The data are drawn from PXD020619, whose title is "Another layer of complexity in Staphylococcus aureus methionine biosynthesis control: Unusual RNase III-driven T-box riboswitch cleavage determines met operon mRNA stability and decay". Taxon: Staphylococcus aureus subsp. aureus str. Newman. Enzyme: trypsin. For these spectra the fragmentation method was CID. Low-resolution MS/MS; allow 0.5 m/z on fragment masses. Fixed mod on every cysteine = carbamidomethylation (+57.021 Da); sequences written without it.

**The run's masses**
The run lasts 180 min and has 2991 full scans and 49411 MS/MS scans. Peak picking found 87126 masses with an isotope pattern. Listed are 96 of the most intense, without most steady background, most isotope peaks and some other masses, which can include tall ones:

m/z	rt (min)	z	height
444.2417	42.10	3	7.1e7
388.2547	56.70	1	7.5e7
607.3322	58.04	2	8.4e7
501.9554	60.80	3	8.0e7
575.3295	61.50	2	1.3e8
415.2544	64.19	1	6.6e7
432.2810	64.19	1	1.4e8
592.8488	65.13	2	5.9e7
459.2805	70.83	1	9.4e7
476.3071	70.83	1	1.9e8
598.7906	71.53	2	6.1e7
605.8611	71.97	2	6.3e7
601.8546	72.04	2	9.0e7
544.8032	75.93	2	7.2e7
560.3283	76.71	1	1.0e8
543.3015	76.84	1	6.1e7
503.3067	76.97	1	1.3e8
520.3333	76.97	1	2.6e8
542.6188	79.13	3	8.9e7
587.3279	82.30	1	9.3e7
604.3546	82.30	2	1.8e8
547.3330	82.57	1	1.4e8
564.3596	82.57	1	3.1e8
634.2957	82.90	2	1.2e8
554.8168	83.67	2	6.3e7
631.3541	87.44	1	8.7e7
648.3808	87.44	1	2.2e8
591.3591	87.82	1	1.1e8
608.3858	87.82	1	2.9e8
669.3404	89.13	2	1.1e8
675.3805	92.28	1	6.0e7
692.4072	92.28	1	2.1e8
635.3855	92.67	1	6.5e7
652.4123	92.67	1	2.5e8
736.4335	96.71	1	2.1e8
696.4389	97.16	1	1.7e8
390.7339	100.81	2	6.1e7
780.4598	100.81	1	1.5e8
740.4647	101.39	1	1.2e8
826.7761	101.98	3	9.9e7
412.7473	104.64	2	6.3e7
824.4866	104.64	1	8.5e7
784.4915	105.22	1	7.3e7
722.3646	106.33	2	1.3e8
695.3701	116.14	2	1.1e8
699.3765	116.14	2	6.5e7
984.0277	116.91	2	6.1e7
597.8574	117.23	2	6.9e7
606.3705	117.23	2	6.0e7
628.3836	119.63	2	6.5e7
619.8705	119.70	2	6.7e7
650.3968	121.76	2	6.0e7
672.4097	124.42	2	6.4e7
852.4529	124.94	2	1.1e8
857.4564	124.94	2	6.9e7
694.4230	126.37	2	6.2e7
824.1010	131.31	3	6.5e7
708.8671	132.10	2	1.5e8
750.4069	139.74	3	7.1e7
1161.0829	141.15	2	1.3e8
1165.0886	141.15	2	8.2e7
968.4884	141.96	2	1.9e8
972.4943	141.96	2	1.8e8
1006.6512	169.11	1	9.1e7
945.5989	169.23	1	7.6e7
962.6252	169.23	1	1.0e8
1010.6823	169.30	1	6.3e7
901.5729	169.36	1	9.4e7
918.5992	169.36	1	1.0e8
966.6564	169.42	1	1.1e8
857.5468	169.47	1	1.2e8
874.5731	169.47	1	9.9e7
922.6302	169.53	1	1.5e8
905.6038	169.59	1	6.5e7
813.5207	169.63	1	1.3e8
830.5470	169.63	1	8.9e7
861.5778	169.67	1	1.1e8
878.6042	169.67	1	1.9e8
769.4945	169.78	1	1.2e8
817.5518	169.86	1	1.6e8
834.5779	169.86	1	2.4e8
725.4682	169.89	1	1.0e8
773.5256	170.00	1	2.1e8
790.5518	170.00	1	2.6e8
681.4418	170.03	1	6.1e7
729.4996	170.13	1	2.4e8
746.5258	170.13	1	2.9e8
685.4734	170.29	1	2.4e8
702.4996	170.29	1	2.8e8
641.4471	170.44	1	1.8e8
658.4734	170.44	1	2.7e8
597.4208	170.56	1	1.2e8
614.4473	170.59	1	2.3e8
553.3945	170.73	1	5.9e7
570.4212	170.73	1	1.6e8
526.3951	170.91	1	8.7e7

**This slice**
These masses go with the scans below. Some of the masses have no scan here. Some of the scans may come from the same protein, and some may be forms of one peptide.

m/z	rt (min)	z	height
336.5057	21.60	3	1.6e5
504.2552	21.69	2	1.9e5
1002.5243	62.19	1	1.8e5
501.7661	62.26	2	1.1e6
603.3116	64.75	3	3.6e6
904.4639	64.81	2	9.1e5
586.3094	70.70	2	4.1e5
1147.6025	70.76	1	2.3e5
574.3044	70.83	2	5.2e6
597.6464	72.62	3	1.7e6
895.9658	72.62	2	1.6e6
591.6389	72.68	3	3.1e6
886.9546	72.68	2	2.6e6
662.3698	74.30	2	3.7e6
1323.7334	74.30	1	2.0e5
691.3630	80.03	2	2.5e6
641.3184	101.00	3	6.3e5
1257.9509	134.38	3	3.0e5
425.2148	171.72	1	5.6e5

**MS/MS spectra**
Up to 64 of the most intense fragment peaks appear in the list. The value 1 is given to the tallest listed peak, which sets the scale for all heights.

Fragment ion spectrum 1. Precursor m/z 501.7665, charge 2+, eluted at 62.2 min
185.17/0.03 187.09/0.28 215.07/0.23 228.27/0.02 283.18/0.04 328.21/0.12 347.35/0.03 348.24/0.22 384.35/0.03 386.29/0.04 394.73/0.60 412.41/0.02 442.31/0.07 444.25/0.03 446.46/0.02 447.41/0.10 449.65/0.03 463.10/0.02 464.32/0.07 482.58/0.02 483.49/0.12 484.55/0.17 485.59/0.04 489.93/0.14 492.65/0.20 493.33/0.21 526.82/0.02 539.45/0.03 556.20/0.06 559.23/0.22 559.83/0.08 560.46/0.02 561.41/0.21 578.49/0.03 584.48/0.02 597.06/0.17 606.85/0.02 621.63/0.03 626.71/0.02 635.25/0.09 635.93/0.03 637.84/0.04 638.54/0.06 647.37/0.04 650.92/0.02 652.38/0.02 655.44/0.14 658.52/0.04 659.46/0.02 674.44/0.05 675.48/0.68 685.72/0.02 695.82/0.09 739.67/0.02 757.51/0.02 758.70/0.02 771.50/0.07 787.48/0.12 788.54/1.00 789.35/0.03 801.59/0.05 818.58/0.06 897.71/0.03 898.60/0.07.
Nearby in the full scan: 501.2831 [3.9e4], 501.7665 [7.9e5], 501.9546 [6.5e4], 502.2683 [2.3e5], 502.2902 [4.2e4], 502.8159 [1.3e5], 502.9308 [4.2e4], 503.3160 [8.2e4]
Assigned peaks: 185.17 [y1 +R[Label:13C(6)15N(4)]], 348.24 [y2 +Y], 447.41 [y3 +V], 561.41 [y4 +N], 675.48 [y5 +N], 788.54 [y6 +L], 394.73 [y6^2], 215.07 [b2 +DV], 328.21 [b3 +L], 442.31 [b4 +N], 655.44 [b6 +NV], 818.58 [b7 +Y], 771.50 [y6-NH3], 187.09 [a2], 492.65 [precursor-H2O^2], 789.35 [y6 13C]
Peptide call: DVLNNVYR[Label:13C(6)15N(4)] - 99%
From: UPF0297 protein NWMN_1518 (NWMN_1518, A6QHF8)

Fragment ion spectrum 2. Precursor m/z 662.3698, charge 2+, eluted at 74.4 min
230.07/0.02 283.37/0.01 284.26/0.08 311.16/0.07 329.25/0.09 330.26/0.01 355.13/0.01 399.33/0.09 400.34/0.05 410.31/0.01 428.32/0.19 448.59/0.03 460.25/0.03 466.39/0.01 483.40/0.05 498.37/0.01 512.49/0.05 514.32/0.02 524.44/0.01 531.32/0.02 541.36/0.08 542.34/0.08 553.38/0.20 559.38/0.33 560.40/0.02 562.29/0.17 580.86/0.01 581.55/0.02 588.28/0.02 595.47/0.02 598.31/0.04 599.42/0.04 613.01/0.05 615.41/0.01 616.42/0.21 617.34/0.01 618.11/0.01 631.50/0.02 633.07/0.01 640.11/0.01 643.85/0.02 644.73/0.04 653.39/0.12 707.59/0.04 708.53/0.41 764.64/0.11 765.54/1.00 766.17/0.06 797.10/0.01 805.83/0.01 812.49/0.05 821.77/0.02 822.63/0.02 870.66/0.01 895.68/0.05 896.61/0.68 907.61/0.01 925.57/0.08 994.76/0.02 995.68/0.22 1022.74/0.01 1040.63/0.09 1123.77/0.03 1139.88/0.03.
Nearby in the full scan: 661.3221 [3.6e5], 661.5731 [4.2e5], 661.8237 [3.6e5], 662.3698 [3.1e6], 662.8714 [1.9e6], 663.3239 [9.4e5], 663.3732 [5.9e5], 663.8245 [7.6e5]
Assigned peaks: 284.26 [y2 +VR[Label:13C(6)15N(4)]], 399.33 [y3 +D], 512.49 [y4 +I], 708.53 [y6 +PV], 765.54 [y7 +G], 896.61 [y8 +M], 995.68 [y9 +V], 1123.77 [y10 +Q], 562.29 [y10^2], 613.01 [y11^2 +T], 329.25 [b3 +VTQ], 428.32 [b4 +V], 559.38 [b5 +M], 616.42 [b6 +G], 812.49 [b8 +PV], 925.57 [b9 +I], 1040.63 [b10 +D], 1139.88 [b11 +V], 553.38 [y10-H2O^2], 311.16 [b3-H2O], 541.36 [b5-H2O], 598.31 [b6-H2O], 599.42 [b6-NH3], 531.32 [a5], 653.39 [precursor-H2O^2], 560.40 [b5 13C], 617.34 [b6 13C]
Peptide call: VTQVMGPVIDVR[Label:13C(6)15N(4)] - 99%
From: ATP synthase subunit beta (atpD, A6QIU7)

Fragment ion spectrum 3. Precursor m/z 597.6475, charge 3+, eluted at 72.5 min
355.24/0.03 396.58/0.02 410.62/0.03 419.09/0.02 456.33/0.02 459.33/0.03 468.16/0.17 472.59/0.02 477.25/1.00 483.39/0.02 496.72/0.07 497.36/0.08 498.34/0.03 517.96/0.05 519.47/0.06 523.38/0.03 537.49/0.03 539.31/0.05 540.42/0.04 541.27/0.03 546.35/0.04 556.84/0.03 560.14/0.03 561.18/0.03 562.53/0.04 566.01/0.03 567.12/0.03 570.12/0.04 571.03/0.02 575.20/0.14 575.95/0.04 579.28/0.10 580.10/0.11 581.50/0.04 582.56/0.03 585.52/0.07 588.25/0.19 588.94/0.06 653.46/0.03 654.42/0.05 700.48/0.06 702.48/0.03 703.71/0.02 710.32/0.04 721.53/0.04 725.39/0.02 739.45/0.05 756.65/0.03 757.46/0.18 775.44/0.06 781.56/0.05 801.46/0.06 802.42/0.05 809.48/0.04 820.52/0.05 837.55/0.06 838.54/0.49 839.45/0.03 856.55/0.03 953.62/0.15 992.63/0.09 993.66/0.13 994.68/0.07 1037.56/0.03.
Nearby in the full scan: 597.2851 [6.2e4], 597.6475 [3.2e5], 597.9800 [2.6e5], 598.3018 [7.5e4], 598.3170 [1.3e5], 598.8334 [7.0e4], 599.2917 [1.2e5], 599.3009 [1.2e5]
Assigned peaks: 355.24 [y3 +LGR[Label:13C(6)15N(4)]], 456.33 [y4 +T], 700.48 [y6 +DE], 757.46 [y7 +G], 856.55 [y8 +V], 953.62 [y9 +P], 477.25 [y9^2], 539.31 [b5], 546.35 [b11^2], 468.16 [b9^2 or y9-H2O^2], 838.54 [b8 or y16^2]
Peptide call: DTGK[Label:13C(6)15N(2)]EISVPVGDETLGR[Label:13C(6)15N(4)] - 99%
From: ATP synthase subunit beta (atpD, A6QIU7)

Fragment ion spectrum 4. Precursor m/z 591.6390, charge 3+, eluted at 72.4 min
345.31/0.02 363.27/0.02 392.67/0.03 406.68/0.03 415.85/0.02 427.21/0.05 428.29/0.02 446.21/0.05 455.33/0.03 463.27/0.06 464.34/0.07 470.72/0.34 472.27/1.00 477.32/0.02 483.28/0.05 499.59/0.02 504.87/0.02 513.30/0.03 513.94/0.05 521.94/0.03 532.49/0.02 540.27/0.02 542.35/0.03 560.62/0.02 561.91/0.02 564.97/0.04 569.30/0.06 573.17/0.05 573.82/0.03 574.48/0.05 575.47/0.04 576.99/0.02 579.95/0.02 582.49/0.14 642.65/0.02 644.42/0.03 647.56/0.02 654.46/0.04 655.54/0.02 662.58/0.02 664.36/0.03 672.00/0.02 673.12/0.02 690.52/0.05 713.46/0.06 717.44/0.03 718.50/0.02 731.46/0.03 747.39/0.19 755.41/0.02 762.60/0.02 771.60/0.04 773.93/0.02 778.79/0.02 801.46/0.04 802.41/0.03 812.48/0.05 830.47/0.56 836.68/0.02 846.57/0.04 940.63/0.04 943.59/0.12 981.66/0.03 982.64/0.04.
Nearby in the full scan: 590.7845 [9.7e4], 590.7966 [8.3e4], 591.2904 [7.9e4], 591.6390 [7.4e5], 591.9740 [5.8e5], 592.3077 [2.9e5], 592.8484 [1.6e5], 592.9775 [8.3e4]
Assigned peaks: 690.52 [y6], 747.39 [y7 +G], 846.57 [y8 +V], 943.59 [y9 +P], 472.27 [y9^2], 521.94 [y10^2 +V], 644.42 [b6], 731.46 [b7 +S], 830.47 [b8 +V], 713.46 [b7-H2O]
Peptide call: DTGKEISVPVGDETLGR - 99%
From: ATP synthase subunit beta (atpD, A6QIU7)

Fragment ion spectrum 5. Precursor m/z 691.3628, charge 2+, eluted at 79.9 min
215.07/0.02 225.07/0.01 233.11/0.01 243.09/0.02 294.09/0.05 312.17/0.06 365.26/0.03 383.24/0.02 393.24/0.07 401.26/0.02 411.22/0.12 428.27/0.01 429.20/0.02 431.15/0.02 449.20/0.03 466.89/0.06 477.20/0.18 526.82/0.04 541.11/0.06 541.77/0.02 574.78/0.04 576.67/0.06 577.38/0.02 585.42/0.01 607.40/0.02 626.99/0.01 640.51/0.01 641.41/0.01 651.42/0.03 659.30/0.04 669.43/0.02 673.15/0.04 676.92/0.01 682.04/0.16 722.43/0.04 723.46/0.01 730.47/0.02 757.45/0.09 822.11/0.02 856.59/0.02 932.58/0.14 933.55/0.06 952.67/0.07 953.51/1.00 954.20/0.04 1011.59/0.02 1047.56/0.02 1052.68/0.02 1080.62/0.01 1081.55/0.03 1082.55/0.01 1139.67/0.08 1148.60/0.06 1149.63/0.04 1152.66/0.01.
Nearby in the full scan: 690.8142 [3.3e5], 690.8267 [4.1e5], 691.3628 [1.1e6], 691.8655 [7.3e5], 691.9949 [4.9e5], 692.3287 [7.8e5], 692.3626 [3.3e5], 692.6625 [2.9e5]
Compared with scan 3, this peptide measures about 409.21 Da lighter. The peaks in common include scan 3's y7, y9 and y9^2.
Assigned peaks: 757.45 [y7], 953.51 [y9 +PV], 477.20 [y9^2], 526.82 [y10^2 +V], 1139.67 [y11 +S], 429.20 [b4], 312.17 [b3-H2O], 411.22 [b4-H2O], 607.40 [b6-H2O]
Peptide call: EISVPVGDETLGR[Label:13C(6)15N(4)] - 99%
From: ATP synthase subunit beta (atpD, A6QIU7)

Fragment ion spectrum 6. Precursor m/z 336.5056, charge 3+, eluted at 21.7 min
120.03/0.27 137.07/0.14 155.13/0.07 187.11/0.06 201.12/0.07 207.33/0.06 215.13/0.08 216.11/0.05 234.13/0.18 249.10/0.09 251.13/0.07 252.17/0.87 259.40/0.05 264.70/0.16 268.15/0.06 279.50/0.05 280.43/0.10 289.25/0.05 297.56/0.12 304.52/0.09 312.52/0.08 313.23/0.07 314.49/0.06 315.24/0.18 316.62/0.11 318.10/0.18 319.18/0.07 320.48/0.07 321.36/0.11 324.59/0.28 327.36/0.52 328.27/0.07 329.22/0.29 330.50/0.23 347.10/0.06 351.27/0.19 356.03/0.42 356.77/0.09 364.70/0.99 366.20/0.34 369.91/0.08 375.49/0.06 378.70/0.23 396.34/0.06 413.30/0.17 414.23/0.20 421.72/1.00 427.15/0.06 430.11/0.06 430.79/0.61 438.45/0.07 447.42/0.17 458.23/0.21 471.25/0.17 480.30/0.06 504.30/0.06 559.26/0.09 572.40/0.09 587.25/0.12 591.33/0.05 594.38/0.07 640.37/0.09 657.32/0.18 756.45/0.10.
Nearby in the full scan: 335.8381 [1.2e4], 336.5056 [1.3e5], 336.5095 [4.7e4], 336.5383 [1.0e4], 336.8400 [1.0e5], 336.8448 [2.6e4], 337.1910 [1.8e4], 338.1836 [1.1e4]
Assigned peaks: 155.13 [y1 +K[Label:13C(6)15N(2)]], 252.17 [y2 +P], 351.27 [y3 +V], 480.30 [y4 +E], 594.38 [y5 +N], 297.56 [y5^2], 366.20 [y6^2 +H], 430.79 [y7^2 +E], 414.23 [b3 +FEH], 264.70 [b4^2 +N], 657.32 [b5 +E], 329.22 [b5^2], 756.45 [b6 +V], 378.70 [b6^2], 427.15 [b7^2 +P], 137.07 [y1-H2O], 234.13 [y2-H2O], 369.91 [b6-H2O^2], 249.10 [a2], 120.03 [imm(F)]
Peptide call: FEHNEVPK[Label:13C(6)15N(2)] - 99%
From: ATP synthase subunit beta (atpD, A6QIU7)

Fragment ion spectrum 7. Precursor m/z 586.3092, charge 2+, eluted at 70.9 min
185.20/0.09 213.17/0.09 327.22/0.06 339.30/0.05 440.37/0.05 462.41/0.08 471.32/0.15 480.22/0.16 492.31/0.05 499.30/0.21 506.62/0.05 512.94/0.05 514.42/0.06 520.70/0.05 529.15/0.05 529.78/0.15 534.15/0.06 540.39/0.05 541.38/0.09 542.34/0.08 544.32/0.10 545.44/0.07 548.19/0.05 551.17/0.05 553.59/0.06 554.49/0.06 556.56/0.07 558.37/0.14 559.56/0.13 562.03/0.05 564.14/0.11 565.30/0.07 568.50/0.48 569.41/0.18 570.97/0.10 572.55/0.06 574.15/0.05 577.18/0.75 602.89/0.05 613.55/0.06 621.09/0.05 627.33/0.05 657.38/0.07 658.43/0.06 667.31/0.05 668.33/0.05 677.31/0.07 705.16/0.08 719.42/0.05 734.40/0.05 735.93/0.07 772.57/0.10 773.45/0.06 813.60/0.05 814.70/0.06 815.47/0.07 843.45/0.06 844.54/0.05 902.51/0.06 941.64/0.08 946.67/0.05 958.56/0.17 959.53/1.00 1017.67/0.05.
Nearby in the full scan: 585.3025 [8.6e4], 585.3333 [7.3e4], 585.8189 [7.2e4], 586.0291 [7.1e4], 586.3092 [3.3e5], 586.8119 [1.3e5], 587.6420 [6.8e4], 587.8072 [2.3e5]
Assigned peaks: 668.33 [y6], 902.51 [y8 +SM[Oxidation]], 959.53 [y9 +G], 480.22 [y9^2], 529.78 [y10^2 +V], 213.17 [b2 +LV], 734.40 [b7], 1017.67 [b10 +VIA], 471.32 [y9-H2O^2], 185.20 [a2], 577.18 [precursor-H2O^2]
Peptide call: LVGSM[Oxidation]DDVIAK[Label:13C(6)15N(2)] - 99%
From: ATP synthase subunit beta (atpD, A6QIU7)

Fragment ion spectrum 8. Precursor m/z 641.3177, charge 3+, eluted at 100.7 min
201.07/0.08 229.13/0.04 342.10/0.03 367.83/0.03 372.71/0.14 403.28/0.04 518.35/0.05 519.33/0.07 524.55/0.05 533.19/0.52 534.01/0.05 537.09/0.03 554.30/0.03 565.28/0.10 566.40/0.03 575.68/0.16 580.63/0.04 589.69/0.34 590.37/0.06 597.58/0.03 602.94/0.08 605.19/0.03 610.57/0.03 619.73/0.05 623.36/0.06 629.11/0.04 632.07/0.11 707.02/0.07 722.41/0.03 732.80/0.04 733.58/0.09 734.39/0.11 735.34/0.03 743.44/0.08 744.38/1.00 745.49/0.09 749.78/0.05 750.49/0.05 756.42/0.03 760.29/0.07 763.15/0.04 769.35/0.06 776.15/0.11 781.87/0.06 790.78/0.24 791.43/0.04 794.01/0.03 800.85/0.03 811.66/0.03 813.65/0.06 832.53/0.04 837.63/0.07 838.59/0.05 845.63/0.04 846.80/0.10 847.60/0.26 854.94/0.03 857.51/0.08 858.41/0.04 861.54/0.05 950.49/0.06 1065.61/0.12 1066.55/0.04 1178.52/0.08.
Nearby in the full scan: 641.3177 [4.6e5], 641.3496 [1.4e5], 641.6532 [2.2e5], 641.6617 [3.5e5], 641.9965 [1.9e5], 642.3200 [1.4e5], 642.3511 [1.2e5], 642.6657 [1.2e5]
Assigned peaks: 403.28 [y3 +AFR[Label:13C(6)15N(4)]], 518.35 [y4 +D], 744.38 [y6 +PE], 372.71 [y6^2], 857.51 [y7 +I], 733.58 [y12^2], 790.78 [y13^2 +D], 847.60 [y14^2 +L], 565.28 [y14^3], 229.13 [b2 +DI], 342.10 [b3 +L], 813.65 [b7], 1065.61 [b9 +DH], 533.19 [b9^2], 1178.52 [b10 +I], 589.69 [b10^2], 201.07 [a2], 745.49 [y6 13C], 858.41 [y7 13C], 1066.55 [b9 13C]
Peptide call: DILDGK[Label:13C(6)15N(2)]YDHIPEDAFR[Label:13C(6)15N(4)] - 99%
From: ATP synthase subunit beta (atpD, A6QIU7)

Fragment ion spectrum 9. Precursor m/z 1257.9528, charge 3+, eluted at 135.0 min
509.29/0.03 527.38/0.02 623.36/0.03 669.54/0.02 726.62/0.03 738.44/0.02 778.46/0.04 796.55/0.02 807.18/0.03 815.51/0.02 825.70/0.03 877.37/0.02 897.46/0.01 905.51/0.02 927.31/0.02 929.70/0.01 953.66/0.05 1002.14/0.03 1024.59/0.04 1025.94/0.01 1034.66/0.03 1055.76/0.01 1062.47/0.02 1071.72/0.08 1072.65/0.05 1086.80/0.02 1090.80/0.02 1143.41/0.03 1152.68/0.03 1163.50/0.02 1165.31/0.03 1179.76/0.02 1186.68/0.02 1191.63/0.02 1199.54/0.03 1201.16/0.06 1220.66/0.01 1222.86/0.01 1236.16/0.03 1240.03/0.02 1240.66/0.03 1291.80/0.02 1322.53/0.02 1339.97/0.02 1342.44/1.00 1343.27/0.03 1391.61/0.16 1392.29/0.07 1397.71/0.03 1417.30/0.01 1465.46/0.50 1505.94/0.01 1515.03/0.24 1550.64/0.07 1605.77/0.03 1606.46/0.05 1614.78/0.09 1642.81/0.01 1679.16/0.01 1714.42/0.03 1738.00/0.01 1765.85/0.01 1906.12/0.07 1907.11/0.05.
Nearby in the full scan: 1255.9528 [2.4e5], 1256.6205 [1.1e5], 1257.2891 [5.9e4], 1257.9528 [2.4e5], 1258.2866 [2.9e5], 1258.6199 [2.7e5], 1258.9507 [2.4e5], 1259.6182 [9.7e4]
Assigned peaks: 1397.71 [y12], 1906.12 [y18], 953.66 [y18^2], 1342.44 [y25^2], 1391.61 [y26^2 +V], 1465.46 [y27^2 +F], 1550.64 [y29^2 +AV], 1714.42 [y32^2 +SIQ], 1152.68 [b23^2], 1024.59 [y9-H2O], 1002.14 [y19-H2O^2], 1191.63 [y22-H2O^2], 1071.72 [b11-H2O], 1240.66 [b13-NH3], 815.51 [a9], 1515.03 [y28^2 or b30^2], 1907.11 [y18 13C]
Peptide call: GSVTSIQAVFVPADDYTDPAPATAFAHLDATTNLER[Label:13C(6)15N(4)] - 90%
From: ATP synthase subunit beta (atpD, A6QIU7)

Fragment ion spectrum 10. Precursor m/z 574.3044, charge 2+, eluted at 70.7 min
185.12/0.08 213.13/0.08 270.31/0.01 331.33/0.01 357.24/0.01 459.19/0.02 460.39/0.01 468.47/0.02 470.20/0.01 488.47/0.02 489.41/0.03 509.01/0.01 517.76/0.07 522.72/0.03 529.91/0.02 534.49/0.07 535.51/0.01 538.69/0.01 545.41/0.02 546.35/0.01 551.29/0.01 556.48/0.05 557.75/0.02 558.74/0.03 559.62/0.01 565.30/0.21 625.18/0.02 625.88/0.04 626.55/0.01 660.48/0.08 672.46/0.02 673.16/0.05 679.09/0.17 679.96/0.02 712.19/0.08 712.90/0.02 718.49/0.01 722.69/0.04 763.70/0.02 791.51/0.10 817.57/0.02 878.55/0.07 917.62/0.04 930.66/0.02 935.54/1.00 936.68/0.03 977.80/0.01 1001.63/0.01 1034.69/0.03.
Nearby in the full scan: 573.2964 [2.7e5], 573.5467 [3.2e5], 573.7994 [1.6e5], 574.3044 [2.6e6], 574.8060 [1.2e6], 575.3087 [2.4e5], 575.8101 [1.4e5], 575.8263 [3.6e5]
Compared with scan 7, the neutral mass is about 24.01 Da lighter. Shared peaks include scan 7's b2. Shifted by that mass, divided by the ion's charge: that scan's y8 to 878.55, y9 to 935.54, y9^2 to 468.47.
Assigned peaks: 331.33 [y3 +IAK], 660.48 [y6 +DDV], 791.51 [y7 +M], 878.55 [y8 +S], 935.54 [y9 +G], 468.47 [y9^2], 1034.69 [y10 +V], 213.13 [b2 +LV], 488.47 [b5 +GSM], 1001.63 [b10], 917.62 [y9-H2O], 185.12 [a2], 565.30 [precursor-H2O^2], 936.68 [y9 13C]
Peptide call: LVGSMDDVIAK - 99%
From: ATP synthase subunit beta (atpD, A6QIU7)

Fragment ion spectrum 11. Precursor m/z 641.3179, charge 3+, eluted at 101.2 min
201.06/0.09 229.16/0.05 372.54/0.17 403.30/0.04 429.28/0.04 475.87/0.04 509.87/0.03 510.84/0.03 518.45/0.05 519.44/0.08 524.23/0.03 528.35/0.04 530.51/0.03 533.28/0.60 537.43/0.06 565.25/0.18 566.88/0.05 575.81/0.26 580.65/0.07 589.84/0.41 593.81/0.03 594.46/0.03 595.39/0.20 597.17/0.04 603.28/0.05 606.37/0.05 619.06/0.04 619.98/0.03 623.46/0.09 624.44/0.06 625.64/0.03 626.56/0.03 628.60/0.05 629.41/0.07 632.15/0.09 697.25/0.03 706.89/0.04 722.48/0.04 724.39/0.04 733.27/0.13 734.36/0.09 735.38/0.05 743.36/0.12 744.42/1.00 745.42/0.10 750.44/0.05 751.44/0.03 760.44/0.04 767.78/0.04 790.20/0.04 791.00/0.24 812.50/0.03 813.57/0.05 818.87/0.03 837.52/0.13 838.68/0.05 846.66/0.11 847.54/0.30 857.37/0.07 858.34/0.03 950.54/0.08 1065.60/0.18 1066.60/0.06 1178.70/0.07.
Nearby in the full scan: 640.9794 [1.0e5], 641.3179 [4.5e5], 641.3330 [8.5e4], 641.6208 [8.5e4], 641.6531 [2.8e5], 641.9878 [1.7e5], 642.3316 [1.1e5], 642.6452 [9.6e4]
Same precursor as scan 8. Recurring here: that scan's b10^2, y3, y4, y6, y7, y12^2, y13^2 and y14^2.
Assigned peaks: 403.30 [y3 +AFR[Label:13C(6)15N(4)]], 518.45 [y4 +D], 744.42 [y6 +PE], 857.37 [y7 +I], 733.27 [y12^2], 791.00 [y13^2 +D], 847.54 [y14^2 +L], 229.16 [b2 +DI], 813.57 [b7], 1065.60 [b9 +DH], 533.28 [b9^2], 1178.70 [b10 +I], 589.84 [b10^2], 760.44 [b13^2 +PED], 201.06 [a2], 745.42 [y6 13C], 858.34 [y7 13C], 1066.60 [b9 13C]
Peptide call: DILDGK[Label:13C(6)15N(2)]YDHIPEDAFR[Label:13C(6)15N(4)] - 98%
From: ATP synthase subunit beta (atpD, A6QIU7)

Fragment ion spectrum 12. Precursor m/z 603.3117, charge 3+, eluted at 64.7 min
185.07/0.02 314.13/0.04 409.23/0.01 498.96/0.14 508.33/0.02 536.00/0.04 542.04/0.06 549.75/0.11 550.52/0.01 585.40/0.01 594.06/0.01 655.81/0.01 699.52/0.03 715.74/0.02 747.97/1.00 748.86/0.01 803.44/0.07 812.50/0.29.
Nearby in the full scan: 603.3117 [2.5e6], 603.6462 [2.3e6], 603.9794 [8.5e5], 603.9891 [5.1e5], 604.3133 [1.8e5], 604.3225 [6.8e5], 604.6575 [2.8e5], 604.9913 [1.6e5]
Assigned peaks: 549.75 [y9^2], 699.52 [y12^2 +SIV], 747.97 [y13^2 +P], 498.96 [y13^3], 542.04 [y14^3 +E], 314.13 [b3 +ALE], 812.50 [y14^2 or b15^2]
Peptide call: ALEPSIVGQEHYEVAR[Label:13C(6)15N(4)] - 90%
From: ATP synthase subunit beta (atpD, A6QIU7)

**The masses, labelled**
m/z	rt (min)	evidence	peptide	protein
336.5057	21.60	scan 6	FEHNEVPK[Label:13C(6)15N(2)]	atpD
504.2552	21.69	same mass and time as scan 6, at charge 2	FEHNEVPK[Label:13C(6)15N(2)]	atpD
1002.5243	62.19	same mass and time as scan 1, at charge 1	DVLNNVYR[Label:13C(6)15N(4)]	NWMN_1518
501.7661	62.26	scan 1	DVLNNVYR[Label:13C(6)15N(4)]	NWMN_1518
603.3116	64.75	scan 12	ALEPSIVGQEHYEVAR[Label:13C(6)15N(4)]	atpD
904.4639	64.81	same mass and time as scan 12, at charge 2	ALEPSIVGQEHYEVAR[Label:13C(6)15N(4)]	atpD
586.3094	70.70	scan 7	LVGSM[Oxidation]DDVIAK[Label:13C(6)15N(2)]	atpD
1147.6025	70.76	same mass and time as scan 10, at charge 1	LVGSMDDVIAK	atpD
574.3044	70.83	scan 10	LVGSMDDVIAK	atpD
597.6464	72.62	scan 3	DTGK[Label:13C(6)15N(2)]EISVPVGDETLGR[Label:13C(6)15N(4)]	atpD
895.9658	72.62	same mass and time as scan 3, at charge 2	DTGK[Label:13C(6)15N(2)]EISVPVGDETLGR[Label:13C(6)15N(4)]	atpD
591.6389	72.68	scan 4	DTGKEISVPVGDETLGR	atpD
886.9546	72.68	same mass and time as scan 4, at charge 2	DTGKEISVPVGDETLGR	atpD
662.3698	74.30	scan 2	VTQVMGPVIDVR[Label:13C(6)15N(4)]	atpD
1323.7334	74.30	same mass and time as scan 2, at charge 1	VTQVMGPVIDVR[Label:13C(6)15N(4)]	atpD
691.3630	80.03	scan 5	EISVPVGDETLGR[Label:13C(6)15N(4)]	atpD
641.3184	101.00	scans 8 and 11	DILDGK[Label:13C(6)15N(2)]YDHIPEDAFR[Label:13C(6)15N(4)]	atpD
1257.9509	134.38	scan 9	GSVTSIQAVFVPADDYTDPAPATAFAHLDATTNLER[Label:13C(6)15N(4)]	atpD
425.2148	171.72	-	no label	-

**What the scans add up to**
- Scans 2, 3, 4, 5, 6, 7, 8, 9, 10, 11 and 12: 8 peptides of ATP synthase subunit beta (atpD, A6QIU7). These scans cover residues 6-25, 75-91, 295-330, 350-365 and 436-462 of its 470 residues.